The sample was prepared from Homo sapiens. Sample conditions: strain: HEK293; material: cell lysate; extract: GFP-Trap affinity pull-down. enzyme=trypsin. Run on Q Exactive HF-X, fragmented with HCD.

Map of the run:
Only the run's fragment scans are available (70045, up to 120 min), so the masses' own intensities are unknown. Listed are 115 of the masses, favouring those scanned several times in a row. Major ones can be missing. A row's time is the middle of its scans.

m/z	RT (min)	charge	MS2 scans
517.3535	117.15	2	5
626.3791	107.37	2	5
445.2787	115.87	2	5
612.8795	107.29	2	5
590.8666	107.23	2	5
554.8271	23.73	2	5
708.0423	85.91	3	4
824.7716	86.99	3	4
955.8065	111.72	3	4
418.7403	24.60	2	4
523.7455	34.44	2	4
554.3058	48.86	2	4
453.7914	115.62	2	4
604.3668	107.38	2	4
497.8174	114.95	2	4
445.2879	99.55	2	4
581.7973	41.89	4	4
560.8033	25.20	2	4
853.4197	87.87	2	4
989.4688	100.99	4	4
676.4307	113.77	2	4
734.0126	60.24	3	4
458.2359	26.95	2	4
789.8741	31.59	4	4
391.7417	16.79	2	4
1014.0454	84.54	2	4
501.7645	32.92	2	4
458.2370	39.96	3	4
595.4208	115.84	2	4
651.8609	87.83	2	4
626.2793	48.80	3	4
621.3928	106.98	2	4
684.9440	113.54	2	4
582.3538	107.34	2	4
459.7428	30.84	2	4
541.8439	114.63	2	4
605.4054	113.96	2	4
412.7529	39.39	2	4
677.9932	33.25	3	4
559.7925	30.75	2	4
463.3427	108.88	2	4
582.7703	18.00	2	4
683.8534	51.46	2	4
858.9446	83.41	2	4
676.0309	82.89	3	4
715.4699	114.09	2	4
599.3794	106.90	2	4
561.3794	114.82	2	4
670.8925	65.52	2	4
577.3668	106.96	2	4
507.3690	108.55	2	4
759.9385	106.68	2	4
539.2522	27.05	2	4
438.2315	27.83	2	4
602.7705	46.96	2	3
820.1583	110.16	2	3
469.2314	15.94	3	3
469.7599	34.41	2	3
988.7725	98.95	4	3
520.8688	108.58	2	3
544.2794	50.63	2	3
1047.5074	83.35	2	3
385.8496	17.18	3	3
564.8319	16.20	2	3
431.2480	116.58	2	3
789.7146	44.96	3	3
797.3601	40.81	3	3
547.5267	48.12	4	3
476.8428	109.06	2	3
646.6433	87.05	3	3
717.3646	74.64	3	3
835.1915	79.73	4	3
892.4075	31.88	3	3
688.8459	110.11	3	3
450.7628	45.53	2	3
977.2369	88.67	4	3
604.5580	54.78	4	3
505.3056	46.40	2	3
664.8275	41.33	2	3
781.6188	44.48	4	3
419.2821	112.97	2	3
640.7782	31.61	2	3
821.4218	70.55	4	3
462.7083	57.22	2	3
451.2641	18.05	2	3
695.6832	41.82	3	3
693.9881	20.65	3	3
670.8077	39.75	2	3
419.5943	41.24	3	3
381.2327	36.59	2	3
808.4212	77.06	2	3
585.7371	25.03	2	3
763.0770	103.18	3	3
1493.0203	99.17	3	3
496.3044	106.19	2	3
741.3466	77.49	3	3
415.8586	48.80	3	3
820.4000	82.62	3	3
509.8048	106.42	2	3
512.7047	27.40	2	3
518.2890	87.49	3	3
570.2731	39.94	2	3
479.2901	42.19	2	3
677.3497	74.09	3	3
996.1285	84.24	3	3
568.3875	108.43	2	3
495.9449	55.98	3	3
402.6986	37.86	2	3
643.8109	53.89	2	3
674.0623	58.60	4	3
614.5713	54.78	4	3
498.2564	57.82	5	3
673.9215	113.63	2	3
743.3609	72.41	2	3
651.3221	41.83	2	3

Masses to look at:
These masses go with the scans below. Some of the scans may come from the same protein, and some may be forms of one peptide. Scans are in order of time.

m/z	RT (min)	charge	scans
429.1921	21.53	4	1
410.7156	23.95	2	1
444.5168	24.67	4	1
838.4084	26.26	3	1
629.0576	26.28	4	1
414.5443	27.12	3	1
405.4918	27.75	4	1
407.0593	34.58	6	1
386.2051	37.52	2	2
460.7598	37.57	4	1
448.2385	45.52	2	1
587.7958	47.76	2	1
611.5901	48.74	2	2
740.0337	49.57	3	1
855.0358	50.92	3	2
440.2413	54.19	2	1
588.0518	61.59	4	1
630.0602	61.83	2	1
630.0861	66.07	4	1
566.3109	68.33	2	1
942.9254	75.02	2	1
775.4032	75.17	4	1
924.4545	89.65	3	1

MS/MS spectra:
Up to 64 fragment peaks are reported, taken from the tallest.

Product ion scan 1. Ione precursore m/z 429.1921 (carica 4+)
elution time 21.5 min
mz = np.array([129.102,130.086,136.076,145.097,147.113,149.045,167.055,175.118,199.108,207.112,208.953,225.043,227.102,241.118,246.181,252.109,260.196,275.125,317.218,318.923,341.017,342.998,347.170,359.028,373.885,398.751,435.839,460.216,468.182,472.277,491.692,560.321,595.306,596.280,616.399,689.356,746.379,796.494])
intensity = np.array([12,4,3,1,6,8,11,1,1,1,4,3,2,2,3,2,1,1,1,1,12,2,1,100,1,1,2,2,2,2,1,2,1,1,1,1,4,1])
Assigned peaks:
y1-H2O 129.102
y1 147.113
y1-NH3 130.086
imm(Y) 136.076
y2 246.181
b12^3 435.839
y5 595.306
b9^2 491.692
Best match: HYAHTDCPGHADYVK
Confidence: 0.90
From: Elongation factor Tu, mitochondrial (TUFM, P49411)

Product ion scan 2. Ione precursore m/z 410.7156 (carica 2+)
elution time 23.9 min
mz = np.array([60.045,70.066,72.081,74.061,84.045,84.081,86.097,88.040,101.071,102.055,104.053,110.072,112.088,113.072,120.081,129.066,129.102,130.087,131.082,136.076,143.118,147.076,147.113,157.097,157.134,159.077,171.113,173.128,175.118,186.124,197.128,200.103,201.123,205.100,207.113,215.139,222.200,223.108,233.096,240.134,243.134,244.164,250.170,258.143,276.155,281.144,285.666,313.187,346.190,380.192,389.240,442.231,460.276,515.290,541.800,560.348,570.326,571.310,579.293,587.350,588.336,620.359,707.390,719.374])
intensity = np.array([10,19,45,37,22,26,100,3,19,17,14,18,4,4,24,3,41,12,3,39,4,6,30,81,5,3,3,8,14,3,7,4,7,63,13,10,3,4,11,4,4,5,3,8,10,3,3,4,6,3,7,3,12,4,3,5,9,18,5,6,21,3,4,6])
Assigned peaks:
imm(L/I) 86.097
a2 205.100
y1-H2O 129.102
a1 74.061
y1 147.113
imm(K-NH3) 84.081
imm(E-H2O) 84.045
y5 588.336
imm(Q) 101.071
y5-NH3 571.310
imm(E) 102.055
imm(M) 104.053
y4 460.276
y1-NH3 130.087
b2 233.096
int LE-CO 215.139
y2 276.155
y5-H2O 570.326
y2-H2O 258.143
y3 389.240
y6 719.374
int QAL 313.187
int LE 243.134
int QA 200.103
y5-H2O^2 285.666
int QALE 442.231
Best match: TMQALEK
Confidence: 0.99
From: Vacuolar protein sorting-associated protein 28 homolog (VPS28, Q9UK41) (or a close relative)

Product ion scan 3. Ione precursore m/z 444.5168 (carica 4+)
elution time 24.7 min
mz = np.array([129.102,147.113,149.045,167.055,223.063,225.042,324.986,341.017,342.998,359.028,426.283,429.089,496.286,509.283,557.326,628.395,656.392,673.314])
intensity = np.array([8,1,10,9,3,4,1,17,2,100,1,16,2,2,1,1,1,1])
Assigned peaks:
y1-H2O 129.102
y4 509.283
y9^2 496.286
b5 557.326
b6 656.392
a6 628.395
b4 426.283
y1 147.113
Best match: RGLVMVKPGSIKPHQK
Confidence: 0.90
From: Elongation factor Tu, mitochondrial (TUFM, P49411)

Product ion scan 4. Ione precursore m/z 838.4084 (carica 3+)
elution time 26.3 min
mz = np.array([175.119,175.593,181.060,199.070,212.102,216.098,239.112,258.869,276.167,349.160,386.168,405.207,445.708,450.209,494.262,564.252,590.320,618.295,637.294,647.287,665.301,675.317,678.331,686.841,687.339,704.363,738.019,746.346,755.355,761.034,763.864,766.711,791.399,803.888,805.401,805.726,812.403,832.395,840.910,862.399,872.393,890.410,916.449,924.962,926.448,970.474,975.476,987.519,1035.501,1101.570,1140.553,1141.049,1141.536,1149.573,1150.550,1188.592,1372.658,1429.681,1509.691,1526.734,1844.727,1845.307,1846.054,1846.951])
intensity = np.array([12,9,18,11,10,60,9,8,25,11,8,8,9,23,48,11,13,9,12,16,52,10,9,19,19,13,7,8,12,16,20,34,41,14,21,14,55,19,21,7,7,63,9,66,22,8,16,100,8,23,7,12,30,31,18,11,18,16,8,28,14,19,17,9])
Assigned peaks:
y9 987.519
y19^2 924.962
b9 890.410
b2 216.098
y16^2 812.403
b6 665.301
y9^2 494.262
y7 791.399
y23^3 766.711
y23^2 1149.573
b12 1141.536
y15 1526.734
y2 276.167
int PNHT 450.209
y10 1101.570
y17^2 840.910
b16^2 763.864
y6-NH3 687.339
precursor-H2O^3 832.395
y13^2 686.841
y13 1372.658
y14 1429.681
y20^2 975.476
b6-H2O 647.287
y16-NH3^2 803.888
y5 590.320
y6 704.363
y15-NH3^2 755.355
y1 175.119
y23-NH3^2 1141.049
int PNH 349.160
b2-NH3 199.070
y11 1188.592
b5 564.252
int PN 212.102
int HT 239.112
y13-NH3^2 678.331
y19-NH3^2 916.449
b9^2 445.708
int PNHTPA 618.295
b16-NH3 1509.691
int PSSN 386.168
y21-NH3^2 1035.501
y3 405.207
y23-H2O^2 1140.553
b9-H2O 872.393
Best match: SQPNHTPAGPPGPSSNPVSNGKETR
Confidence: 0.99
From: SOSS complex subunit B1 (NABP2, Q9BQ15)

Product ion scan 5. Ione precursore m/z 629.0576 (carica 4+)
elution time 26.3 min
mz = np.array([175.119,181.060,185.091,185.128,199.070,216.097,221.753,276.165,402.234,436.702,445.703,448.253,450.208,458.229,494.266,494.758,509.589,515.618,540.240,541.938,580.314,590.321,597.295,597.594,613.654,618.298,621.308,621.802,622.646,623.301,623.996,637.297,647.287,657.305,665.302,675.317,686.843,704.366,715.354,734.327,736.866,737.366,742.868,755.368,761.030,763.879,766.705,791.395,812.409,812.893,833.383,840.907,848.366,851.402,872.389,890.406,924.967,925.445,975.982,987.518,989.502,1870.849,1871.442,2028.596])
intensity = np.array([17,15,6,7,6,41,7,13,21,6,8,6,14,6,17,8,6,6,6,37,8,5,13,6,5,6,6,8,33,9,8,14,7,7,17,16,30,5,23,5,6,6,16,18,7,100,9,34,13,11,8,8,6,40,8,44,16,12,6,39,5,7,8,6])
Same neutral mass as scan 4, in a different charge state and at about the same time. Shared peaks include that scan's y7, y9, y9^2, y13^2, y16^2, y17^2, y19^2 and y23^3.
Assigned peaks:
y15^2 763.879
b9 890.406
b2 216.097
y9 987.518
y16^3 541.938
y7 791.395
y13^2 686.843
y14^2 715.354
y15-NH3^2 755.368
y1 175.119
b6 665.302
y9^2 494.266
y19^2 924.967
int PNHT 450.208
y16^2 812.409
y2 276.165
y23^3 766.705
b8 833.383
b9-H2O 872.389
y17^2 840.907
b9^2 445.703
b6-H2O 647.287
int PNHTPA 618.298
b2-NH3 199.070
y13^3 458.229
int PS 185.091
int PGPSSN 540.240
b9-H2O^2 436.702
y15^3 509.589
y5 590.321
y6 704.366
Best match: SQPNHTPAGPPGPSSNPVSNGKETR
Confidence: 0.99
From: SOSS complex subunit B1 (NABP2, Q9BQ15)

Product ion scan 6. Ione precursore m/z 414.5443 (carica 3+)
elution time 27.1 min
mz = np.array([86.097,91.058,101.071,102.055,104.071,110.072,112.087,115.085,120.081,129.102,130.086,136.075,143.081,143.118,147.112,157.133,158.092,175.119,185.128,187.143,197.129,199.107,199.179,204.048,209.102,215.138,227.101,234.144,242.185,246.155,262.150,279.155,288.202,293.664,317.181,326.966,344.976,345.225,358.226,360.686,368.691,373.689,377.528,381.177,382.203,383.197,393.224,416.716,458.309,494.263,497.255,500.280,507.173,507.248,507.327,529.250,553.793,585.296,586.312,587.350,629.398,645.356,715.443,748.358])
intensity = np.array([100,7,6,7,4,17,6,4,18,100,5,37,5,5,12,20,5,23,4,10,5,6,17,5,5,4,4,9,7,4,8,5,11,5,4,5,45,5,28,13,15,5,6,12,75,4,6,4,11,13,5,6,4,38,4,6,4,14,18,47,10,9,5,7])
Assigned peaks:
imm(L/I) 86.097
y1-H2O 129.102
imm(Y) 136.075
a2 157.133
b5 585.296
y4 494.263
y3 381.177
y1 147.112
y2 234.144
imm(E) 102.055
b6 748.358
imm(R-NH3) 112.087
y8^2 529.250
y8-CH4SO^2 497.255
y1-NH3 130.086
b2 185.128
y3-CH4SO 317.181
Best match: ALRDEYIM[+15.9949]SK
Confidence: 0.99
From: Serine/threonine-protein kinase Chk2 (CHEK2, O96017)

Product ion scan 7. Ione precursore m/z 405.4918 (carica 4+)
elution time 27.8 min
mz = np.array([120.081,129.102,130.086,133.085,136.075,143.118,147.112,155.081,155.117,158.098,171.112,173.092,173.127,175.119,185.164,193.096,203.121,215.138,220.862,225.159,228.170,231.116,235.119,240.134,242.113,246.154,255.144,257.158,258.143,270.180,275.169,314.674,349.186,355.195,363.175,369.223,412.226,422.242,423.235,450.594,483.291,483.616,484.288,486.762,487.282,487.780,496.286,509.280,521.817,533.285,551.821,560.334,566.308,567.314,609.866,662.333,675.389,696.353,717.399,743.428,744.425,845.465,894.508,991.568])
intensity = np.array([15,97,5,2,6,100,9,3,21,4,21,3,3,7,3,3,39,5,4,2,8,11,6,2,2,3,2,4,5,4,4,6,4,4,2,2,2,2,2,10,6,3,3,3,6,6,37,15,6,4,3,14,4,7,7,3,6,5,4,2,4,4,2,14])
Against scan 3, the neutral mass is about 156.10 Da lighter. The peaks in common include scan 3's y1, y4 and y9^2. Moved by the same mass: that scan's b4 to 270.180 (b3 here).
Assigned peaks:
a2 143.118
y1-H2O 129.102
int VM-CO 203.121
y9^2 496.286
b2 171.112
y4 509.280
y10^2 560.334
y9 991.568
int VM 231.116
y12^3 450.594
y1 147.112
int VK 228.170
y11^2 609.866
int PH 235.119
y9-H2O^2+i 487.780
int PGSIK 483.291
y12^2 675.389
y9-H2O^2 487.282
y2-NH3 258.143
y1-NH3 130.086
y2 275.169
y2-H2O 257.158
b3 270.180
int PGSI 355.195
y10-NH3^2 551.821
int PG 155.081
y13^3 483.616
y3 412.226
int PHQ 363.175
y8 894.508
y4^2 255.144
int PGS 242.113
Best match: GLVMVKPGSIKPHQK
Confidence: 0.99
From: Elongation factor Tu, mitochondrial (TUFM, P49411)

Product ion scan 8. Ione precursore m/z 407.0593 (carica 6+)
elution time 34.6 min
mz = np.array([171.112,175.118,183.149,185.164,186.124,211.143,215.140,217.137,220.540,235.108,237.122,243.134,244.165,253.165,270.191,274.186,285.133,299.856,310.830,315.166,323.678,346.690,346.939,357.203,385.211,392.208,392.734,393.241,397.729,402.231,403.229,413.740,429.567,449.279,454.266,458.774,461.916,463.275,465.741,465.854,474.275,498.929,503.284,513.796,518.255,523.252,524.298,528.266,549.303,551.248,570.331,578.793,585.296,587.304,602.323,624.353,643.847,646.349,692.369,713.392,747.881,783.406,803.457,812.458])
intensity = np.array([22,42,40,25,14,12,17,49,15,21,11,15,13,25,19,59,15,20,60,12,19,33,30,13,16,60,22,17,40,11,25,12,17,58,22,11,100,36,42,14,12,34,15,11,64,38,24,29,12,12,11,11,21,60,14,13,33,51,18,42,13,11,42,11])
Assigned peaks: no ion series assigned
Best match: not identified

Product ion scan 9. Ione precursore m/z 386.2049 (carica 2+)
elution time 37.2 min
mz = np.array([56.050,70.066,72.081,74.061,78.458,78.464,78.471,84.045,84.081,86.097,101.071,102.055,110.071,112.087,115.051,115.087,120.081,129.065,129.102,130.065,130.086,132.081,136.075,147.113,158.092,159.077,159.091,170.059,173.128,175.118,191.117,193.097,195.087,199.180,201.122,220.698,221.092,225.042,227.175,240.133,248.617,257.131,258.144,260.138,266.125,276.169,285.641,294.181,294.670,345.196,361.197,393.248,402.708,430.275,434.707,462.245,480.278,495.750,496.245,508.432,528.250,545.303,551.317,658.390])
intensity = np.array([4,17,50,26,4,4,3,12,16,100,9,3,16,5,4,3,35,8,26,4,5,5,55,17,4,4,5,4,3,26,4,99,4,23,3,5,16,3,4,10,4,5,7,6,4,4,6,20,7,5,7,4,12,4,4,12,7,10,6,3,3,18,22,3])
Assigned peaks:
a2 193.097
imm(Y) 136.075
imm(V) 72.081
imm(F) 120.081
y1-H2O 129.102
y5 551.317
y2 294.181
y1 147.113
b2 221.092
imm(K-NH3) 84.081
int ASV-H2O 240.133
int ASV 258.144
y4 480.278
y1-NH3 130.086
y2-H2O 276.169
y3 393.248
Best match: GYASVFK
Confidence: 0.99
From: SOSS complex subunit B1 (NABP2, Q9BQ15)

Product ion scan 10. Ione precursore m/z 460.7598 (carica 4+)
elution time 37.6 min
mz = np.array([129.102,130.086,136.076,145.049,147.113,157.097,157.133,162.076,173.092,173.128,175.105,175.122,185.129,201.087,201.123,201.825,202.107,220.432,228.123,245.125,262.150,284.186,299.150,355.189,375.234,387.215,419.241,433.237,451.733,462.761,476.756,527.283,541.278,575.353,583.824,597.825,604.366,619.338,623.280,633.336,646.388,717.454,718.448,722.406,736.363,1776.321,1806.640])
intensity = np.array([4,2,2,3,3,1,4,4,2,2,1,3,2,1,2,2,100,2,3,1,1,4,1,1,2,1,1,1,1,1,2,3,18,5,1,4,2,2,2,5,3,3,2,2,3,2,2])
Assigned peaks:
b9^2 541.278
b11^2 633.336
y5 575.353
b10^2 597.825
y6 646.388
y1 175.122
b8^2 476.756
y3 375.234
y2 262.150
b7^2 433.237
y2-NH3 245.125
Best match: RRPLNNNSEIALSLSR
Confidence: 0.99
From: Serine/threonine-protein kinase Chk2 (CHEK2, O96017)

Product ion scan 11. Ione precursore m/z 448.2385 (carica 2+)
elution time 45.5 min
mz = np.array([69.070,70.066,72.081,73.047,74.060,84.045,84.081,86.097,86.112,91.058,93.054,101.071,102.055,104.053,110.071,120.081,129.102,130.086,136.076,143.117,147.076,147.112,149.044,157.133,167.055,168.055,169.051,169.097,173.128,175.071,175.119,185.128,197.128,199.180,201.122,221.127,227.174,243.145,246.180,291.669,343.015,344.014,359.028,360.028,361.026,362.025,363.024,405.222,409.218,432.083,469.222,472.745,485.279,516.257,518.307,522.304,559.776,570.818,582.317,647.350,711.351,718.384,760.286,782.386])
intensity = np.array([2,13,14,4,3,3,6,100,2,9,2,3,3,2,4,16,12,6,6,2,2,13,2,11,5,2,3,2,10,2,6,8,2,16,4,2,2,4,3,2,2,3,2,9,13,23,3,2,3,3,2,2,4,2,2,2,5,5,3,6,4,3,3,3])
Assigned peaks:
imm(L/I) 86.097
imm(F) 120.081
a2 157.133
b2 185.128
y1 175.119
y5-CH4SO 647.350
y5 711.351
y6-CH4SO 718.384
imm(E) 102.055
y6 782.386
imm(E-H2O) 84.045
y3 469.222
y4-CH4SO 518.307
imm(M) 104.053
y3-CH4SO 405.222
Best match: IAEIFM[+15.9949]R
Confidence: 0.99
From: Peroxisomal 2,4-dienoyl-CoA reductase [(3E)-enoyl-CoA-producing] (DECR2, Q9NUI1)

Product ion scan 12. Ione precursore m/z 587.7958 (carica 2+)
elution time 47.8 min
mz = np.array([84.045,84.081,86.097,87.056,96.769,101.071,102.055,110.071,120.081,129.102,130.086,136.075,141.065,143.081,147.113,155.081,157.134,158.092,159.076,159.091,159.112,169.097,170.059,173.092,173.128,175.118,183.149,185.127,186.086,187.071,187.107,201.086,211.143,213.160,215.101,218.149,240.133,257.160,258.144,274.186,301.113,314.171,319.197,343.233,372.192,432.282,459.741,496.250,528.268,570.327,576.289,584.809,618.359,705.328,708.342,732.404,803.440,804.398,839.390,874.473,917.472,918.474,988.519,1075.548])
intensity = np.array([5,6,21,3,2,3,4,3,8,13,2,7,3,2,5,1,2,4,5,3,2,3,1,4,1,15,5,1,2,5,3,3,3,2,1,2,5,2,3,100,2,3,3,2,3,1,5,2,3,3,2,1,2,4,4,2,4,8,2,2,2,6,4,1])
Assigned peaks:
imm(L/I) 86.097
y1-H2O 129.102
imm(K-NH3) 84.081
y1 147.113
a2 159.076
imm(E-H2O) 84.045
b2 187.071
y7 803.440
imm(E) 102.055
y9 988.519
imm(N) 87.056
y3 319.197
imm(W) 159.091
y6 732.404
y2 218.149
y1-NH3 130.086
b3 301.113
y8 874.473
y5 618.359
y4 432.282
Best match: GENAANWLTAK
Confidence: 0.99
From: Homeobox protein Hox-A10 (HOXA10, P31260)

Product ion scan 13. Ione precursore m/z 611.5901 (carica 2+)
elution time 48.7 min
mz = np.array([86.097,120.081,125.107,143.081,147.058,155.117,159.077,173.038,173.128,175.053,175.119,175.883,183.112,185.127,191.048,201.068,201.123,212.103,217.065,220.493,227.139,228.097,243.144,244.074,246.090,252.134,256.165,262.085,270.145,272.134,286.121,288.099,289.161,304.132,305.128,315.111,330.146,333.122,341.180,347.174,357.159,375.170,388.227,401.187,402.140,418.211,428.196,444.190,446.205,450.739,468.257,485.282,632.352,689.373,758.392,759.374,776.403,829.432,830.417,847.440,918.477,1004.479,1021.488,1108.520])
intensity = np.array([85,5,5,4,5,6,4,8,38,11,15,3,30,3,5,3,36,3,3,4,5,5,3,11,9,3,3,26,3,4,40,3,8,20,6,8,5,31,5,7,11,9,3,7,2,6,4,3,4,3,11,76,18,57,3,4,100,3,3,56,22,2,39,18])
Assigned peaks: no ion series assigned
Best match: no reliable match

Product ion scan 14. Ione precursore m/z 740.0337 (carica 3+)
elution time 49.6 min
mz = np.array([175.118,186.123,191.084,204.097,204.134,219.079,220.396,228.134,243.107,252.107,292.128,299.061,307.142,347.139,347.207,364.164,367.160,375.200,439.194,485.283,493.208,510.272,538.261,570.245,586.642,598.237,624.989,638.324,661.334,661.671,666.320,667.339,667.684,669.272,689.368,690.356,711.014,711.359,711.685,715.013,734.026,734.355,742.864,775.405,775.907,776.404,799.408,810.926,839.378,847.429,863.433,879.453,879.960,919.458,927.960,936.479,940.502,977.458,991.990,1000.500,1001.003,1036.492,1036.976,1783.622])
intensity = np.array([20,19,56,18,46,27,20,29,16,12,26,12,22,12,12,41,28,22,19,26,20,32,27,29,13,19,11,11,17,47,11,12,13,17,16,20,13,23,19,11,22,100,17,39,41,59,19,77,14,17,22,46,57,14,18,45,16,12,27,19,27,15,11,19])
Assigned peaks:
y7 734.355
y16^2 810.926
y15^2+2i 776.404
y17^2+i 879.960
a2 191.084
y17^2 879.453
y2 204.134
y18^2 936.479
y4 364.164
y15^2+i 775.907
y15^2 775.405
a5 570.245
y19^2+i 1001.003
y19-NH3^2 991.990
b2 219.079
y3 307.142
b16^2 863.433
precursor-H2O^3 734.026
y13^2 690.356
y5 493.208
b15^2 799.408
y19^2 1000.500
y2-H2O 186.123
b5 598.237
b17^2 927.960
b6 669.272
b14^2 742.864
int QN 243.107
b20^2 1036.492
b17-NH3^2 919.458
b8 839.378
y20^3 711.014
b3 347.139
y10 977.458
int NH 252.107
y19^3 667.339
Best match: SMQNHAAVFRVGSVLQEGCGK
Confidence: 0.99
From: Succinate dehydrogenase [ubiquinone] flavoprotein subunit, mitochondrial (SDHA, P31040)

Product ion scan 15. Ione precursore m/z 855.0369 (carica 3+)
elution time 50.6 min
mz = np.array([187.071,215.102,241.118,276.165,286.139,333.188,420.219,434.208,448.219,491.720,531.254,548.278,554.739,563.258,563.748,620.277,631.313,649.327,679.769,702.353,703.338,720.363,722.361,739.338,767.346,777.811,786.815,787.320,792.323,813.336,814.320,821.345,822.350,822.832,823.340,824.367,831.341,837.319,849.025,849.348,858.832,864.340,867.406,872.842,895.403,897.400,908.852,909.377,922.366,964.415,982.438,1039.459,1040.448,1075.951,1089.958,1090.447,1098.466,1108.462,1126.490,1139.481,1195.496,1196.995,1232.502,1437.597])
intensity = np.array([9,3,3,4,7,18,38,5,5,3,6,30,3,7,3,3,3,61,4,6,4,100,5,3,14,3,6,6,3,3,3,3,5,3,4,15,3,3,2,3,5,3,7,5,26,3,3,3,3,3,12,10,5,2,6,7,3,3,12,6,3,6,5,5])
Assigned peaks: no ion series assigned
Best match: no confident match

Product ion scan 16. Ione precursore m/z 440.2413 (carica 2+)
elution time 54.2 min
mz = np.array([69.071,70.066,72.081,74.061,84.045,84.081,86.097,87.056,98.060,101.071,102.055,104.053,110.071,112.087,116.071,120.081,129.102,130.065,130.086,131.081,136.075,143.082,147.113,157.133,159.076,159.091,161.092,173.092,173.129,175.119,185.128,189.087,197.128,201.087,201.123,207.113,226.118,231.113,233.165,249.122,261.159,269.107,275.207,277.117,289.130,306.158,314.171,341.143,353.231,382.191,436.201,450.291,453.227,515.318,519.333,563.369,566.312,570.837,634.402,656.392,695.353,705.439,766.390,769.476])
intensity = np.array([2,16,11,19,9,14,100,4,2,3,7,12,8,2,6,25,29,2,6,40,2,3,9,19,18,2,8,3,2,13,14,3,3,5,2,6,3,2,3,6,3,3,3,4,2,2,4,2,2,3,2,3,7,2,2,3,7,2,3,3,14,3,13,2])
Against scan 11, this peptide measures about 15.99 Da lighter. Recurring here: scan 11's b2 and y1. Shifted by that mass: scan 11's y3 to 453.227, y5 to 695.353, y6 to 766.390.
Assigned peaks:
imm(L/I) 86.097
imm(F) 120.081
a2 157.133
b2 185.128
y5 695.353
y1 175.119
y6 766.390
imm(M) 104.053
imm(E-H2O) 84.045
imm(E) 102.055
y4 566.312
y3 453.227
int AE 201.087
b3 314.171
int IF-CO 233.165
int AE-CO 173.092
int IF 261.159
y2 306.158
y3-NH3 436.201
imm(R-NH3) 112.087
y2-NH3 289.130
Best match: IAEIFMR
Confidence: 0.99
From: Peroxisomal 2,4-dienoyl-CoA reductase [(3E)-enoyl-CoA-producing] (DECR2, Q9NUI1)

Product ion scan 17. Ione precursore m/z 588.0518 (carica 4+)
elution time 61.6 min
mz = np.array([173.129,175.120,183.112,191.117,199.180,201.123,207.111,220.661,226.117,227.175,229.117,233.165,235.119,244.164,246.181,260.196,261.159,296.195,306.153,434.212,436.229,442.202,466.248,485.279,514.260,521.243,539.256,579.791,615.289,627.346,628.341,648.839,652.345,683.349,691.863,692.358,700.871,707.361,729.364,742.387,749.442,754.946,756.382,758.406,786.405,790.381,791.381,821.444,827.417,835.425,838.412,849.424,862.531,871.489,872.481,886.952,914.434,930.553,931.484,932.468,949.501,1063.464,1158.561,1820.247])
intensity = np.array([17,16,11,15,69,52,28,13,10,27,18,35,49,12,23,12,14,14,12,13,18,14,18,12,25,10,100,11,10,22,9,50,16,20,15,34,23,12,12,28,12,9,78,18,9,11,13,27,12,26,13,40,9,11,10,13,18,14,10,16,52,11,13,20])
Assigned peaks:
y5 539.256
b13^2 756.382
b11^2 648.839
b14^2 849.424
b12^2 692.358
b4 514.260
b5 627.346
b12-H2O^2 683.349
y6 652.345
y4 442.202
int PHAQ 434.212
y7 838.412
int PHA 306.153
y5-H2O 521.243
Best match: RVEELLGRPMDSQWIPHAQS
Confidence: 0.90
From: Signal transducer and activator of transcription 5B (STAT5B, P51692)

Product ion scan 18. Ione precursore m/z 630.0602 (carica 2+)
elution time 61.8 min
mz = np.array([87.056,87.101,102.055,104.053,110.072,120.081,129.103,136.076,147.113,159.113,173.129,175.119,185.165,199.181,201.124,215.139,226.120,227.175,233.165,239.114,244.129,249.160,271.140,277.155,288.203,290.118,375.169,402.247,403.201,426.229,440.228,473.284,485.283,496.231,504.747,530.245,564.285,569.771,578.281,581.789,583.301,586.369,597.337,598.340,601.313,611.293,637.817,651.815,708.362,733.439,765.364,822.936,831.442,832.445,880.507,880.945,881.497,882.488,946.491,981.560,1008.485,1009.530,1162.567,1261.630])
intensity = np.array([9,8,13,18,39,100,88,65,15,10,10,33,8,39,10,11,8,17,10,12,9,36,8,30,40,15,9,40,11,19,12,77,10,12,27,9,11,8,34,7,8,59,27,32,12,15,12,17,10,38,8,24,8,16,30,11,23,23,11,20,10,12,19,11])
Assigned peaks: no ion series assigned
Best match: not identified
Seems to contain ions of: KDHRDNLEFFLAGIGR (3+), giving y1 175.119, b2 244.129, y4 402.247, y5 473.284, y6 586.369, y7 733.439, y8 880.507, b8 1008.485

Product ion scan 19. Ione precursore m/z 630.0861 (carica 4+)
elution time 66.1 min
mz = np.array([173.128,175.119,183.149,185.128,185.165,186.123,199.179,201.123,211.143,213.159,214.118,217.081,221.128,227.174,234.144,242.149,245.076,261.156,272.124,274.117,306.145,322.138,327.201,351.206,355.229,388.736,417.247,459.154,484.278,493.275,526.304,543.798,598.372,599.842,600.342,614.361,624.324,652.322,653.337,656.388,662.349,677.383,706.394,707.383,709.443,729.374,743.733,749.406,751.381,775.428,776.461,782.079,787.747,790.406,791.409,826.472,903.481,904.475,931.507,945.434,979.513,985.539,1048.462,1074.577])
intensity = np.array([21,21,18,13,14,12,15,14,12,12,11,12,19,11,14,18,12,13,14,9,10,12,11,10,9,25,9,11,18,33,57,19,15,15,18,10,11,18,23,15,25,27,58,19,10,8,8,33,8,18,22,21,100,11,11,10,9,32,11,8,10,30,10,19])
Assigned peaks:
y22^3 787.747
y20^3 706.394
y10^2 526.304
y21^3 749.406
y19^3 677.383
y1 175.119
y11^2+i 600.342
y11^2 599.842
y12^2 656.388
b3 272.124
y10^3 351.206
y6 709.443
y6^2 355.229
Best match: GVDESGASRFTVLFPSGTPLPARR
Confidence: 0.90
From: Heat shock 70 kDa protein 14 (HSPA14, Q0VDF9)

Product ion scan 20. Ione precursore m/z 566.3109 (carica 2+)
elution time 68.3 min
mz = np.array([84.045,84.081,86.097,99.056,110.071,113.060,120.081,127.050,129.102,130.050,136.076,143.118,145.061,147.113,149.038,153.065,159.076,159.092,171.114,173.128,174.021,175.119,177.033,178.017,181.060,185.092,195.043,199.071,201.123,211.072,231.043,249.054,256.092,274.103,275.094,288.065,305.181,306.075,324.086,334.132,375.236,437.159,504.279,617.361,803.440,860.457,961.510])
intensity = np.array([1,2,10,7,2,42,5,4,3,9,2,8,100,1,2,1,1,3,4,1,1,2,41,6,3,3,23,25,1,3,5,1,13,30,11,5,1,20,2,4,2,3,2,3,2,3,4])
Assigned peaks:
imm(L/I) 86.097
a2 143.118
y8 961.510
b2 171.114
y5 617.361
imm(W) 159.092
y7 860.457
y1 175.119
y4 504.279
y3 375.236
y6 803.440
imm(E-H2O) 84.045
Best match: AVTGWLESLR
Confidence: 0.90
From: Protein DPCD (DPCD, Q9BVM2)

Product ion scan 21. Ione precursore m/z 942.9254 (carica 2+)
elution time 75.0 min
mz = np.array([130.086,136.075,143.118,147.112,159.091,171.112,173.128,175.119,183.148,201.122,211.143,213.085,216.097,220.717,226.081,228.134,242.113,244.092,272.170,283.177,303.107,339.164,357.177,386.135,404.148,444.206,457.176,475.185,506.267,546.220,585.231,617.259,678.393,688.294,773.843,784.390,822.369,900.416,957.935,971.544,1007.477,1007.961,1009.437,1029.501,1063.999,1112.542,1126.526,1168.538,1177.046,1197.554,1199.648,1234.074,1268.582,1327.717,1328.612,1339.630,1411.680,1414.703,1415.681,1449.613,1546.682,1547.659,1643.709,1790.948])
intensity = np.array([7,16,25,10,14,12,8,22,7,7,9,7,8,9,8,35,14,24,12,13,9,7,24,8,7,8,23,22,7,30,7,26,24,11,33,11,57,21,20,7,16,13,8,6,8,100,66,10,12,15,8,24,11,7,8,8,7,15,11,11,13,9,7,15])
Assigned peaks:
y15^2 822.369
y14^2 773.843
y1 175.119
imm(Y) 136.075
b2 242.113
y14 1546.682
y13 1449.613
b15 1547.659
y9 1009.437
b3 339.164
y4 506.267
Best match: [+42.0106]-AQPPPDVEGDDCLPAYR
Confidence: 0.90
From: Peroxisomal 2,4-dienoyl-CoA reductase [(3E)-enoyl-CoA-producing] (DECR2, Q9NUI1)

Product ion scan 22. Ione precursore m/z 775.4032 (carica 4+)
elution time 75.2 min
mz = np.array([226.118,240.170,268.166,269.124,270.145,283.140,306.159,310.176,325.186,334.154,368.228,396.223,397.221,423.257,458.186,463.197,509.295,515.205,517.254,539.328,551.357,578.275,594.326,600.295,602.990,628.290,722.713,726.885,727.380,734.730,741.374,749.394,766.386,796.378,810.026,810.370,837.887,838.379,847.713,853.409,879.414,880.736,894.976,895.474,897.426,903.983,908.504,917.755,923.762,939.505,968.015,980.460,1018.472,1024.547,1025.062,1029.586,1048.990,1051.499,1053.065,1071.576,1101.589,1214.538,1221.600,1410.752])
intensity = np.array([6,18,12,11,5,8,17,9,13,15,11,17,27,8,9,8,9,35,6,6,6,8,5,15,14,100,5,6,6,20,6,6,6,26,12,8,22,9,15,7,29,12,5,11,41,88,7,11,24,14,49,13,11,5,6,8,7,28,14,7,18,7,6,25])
Assigned peaks:
b5 628.290
y15^2 903.983
y17^2 968.015
b8 897.426
b4 515.205
b8-H2O 879.414
b10 1051.499
int PGNK 397.221
b7 796.378
y11 1410.752
y20^3 734.730
y20^2 1101.589
int PGIGA 396.223
a5 600.295
y16^2 939.505
y19^2 1053.065
y15^3 602.990
int PGIG 325.186
int GIP 268.166
int PGN 269.124
y15-NH3^2 895.474
y2 310.176
b3 458.186
y3 423.257
int GAPG 283.140
y8 1071.576
y7 908.504
int GAP 226.118
b12 1221.600
y4 551.357
b10-H2O^2 517.254
int PAT 270.145
y15-H2O^2 894.976
y18^2 1024.547
Best match: [+42.0106]-MFHGIPATPGIGAPGNKPELYEEVKLYK
Confidence: 0.99
From: Vacuolar protein sorting-associated protein 28 homolog (VPS28, Q9UK41)

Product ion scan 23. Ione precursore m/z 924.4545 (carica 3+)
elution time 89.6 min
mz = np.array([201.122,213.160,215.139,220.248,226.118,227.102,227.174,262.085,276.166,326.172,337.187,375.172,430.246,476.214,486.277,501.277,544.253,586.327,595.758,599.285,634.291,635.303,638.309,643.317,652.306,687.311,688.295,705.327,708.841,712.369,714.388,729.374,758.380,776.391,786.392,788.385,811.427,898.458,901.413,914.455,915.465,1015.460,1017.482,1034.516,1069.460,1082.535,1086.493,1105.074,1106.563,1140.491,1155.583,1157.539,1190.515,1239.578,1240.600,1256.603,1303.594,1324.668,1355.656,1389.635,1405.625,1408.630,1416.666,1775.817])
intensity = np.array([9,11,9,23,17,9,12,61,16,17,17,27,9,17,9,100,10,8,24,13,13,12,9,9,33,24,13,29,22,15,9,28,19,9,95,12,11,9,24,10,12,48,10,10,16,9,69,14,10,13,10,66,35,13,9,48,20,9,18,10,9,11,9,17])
Assigned peaks:
y4 501.277
y7 786.392
y10 1086.493
y11 1157.539
b2 262.085
y9 1015.460
y12 1256.603
b12 1190.515
b7 705.327
y6 729.374
b3 375.172
y8 901.413
b7-H2O 687.311
b13 1303.594
y13 1355.656
int PQ 226.118
int PLD 326.172
b4 476.214
y2 276.166
y10-NH3 1069.460
b6 634.291
int PLDGCI 599.285
y12-NH3 1239.578
b7-NH3 688.295
y11-NH3 1140.491
int IL 227.174
b9 915.465
int LV 213.160
b14 1416.666
int IT 215.139
Best match: NM[+15.9949]ITGTAPLDGCILVVAANDGPMPQTR
Confidence: 0.99
From: Elongation factor Tu, mitochondrial (TUFM, P49411)

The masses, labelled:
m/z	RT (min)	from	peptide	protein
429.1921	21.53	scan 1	HYAHTDCPGHADYVK	TUFM
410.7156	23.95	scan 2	TMQALEK	VPS28 (or a close relative)
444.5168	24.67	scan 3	RGLVMVKPGSIKPHQK	TUFM
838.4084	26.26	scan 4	SQPNHTPAGPPGPSSNPVSNGKETR	NABP2
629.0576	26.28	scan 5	SQPNHTPAGPPGPSSNPVSNGKETR	NABP2
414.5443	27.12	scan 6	ALRDEYIM[+15.9949]SK	CHEK2
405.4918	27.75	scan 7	GLVMVKPGSIKPHQK	TUFM
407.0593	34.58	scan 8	not assigned	-
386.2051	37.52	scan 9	GYASVFK	NABP2
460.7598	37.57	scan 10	RRPLNNNSEIALSLSR	CHEK2
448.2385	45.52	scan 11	IAEIFM[+15.9949]R	DECR2
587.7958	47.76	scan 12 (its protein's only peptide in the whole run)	GENAANWLTAK	HOXA10 (rests on one peptide)
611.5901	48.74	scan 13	not assigned	-
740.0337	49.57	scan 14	SMQNHAAVFRVGSVLQEGCGK	SDHA
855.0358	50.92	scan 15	not assigned	-
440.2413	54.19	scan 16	IAEIFMR	DECR2
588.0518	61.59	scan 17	RVEELLGRPMDSQWIPHAQS	STAT5B
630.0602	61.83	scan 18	not assigned	-
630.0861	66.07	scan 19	GVDESGASRFTVLFPSGTPLPARR	HSPA14
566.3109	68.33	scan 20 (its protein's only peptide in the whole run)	AVTGWLESLR	DPCD (rests on one peptide)
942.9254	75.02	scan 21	[+42.0106]-AQPPPDVEGDDCLPAYR	DECR2
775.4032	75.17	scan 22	[+42.0106]-MFHGIPATPGIGAPGNKPELYEEVKLYK	VPS28
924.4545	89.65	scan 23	NM[+15.9949]ITGTAPLDGCILVVAANDGPMPQTR	TUFM

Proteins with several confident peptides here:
- Scans 1, 3, 7 and 23: 4 peptides of Elongation factor Tu, mitochondrial (TUFM, P49411). These scans cover residues 124-165 and 339-354 of its 455 residues.
- Scans 2 and 22: 2 peptides of Vacuolar protein sorting-associated protein 28 homolog (VPS28, Q9UK41). These scans cover residues 1-28 and 48-54 of its 221 residues. 1 of the peptides could also come from a close relative.
- Scans 4, 5 and 9: 2 peptides of SOSS complex subunit B1 (NABP2, Q9BQ15). These scans cover residues 73-79 and 182-206 of its 211 residues.
- Scans 6 and 10: 2 peptides of Serine/threonine-protein kinase Chk2 (CHEK2, O96017). These scans cover residues 180-195 and 215-224 of its 543 residues.
- Scans 11, 16 and 21: 2 peptides of Peroxisomal 2,4-dienoyl-CoA reductase [(3E)-enoyl-CoA-producing] (DECR2, Q9NUI1). These scans cover residues 2-18 and 44-50 of its 292 residues.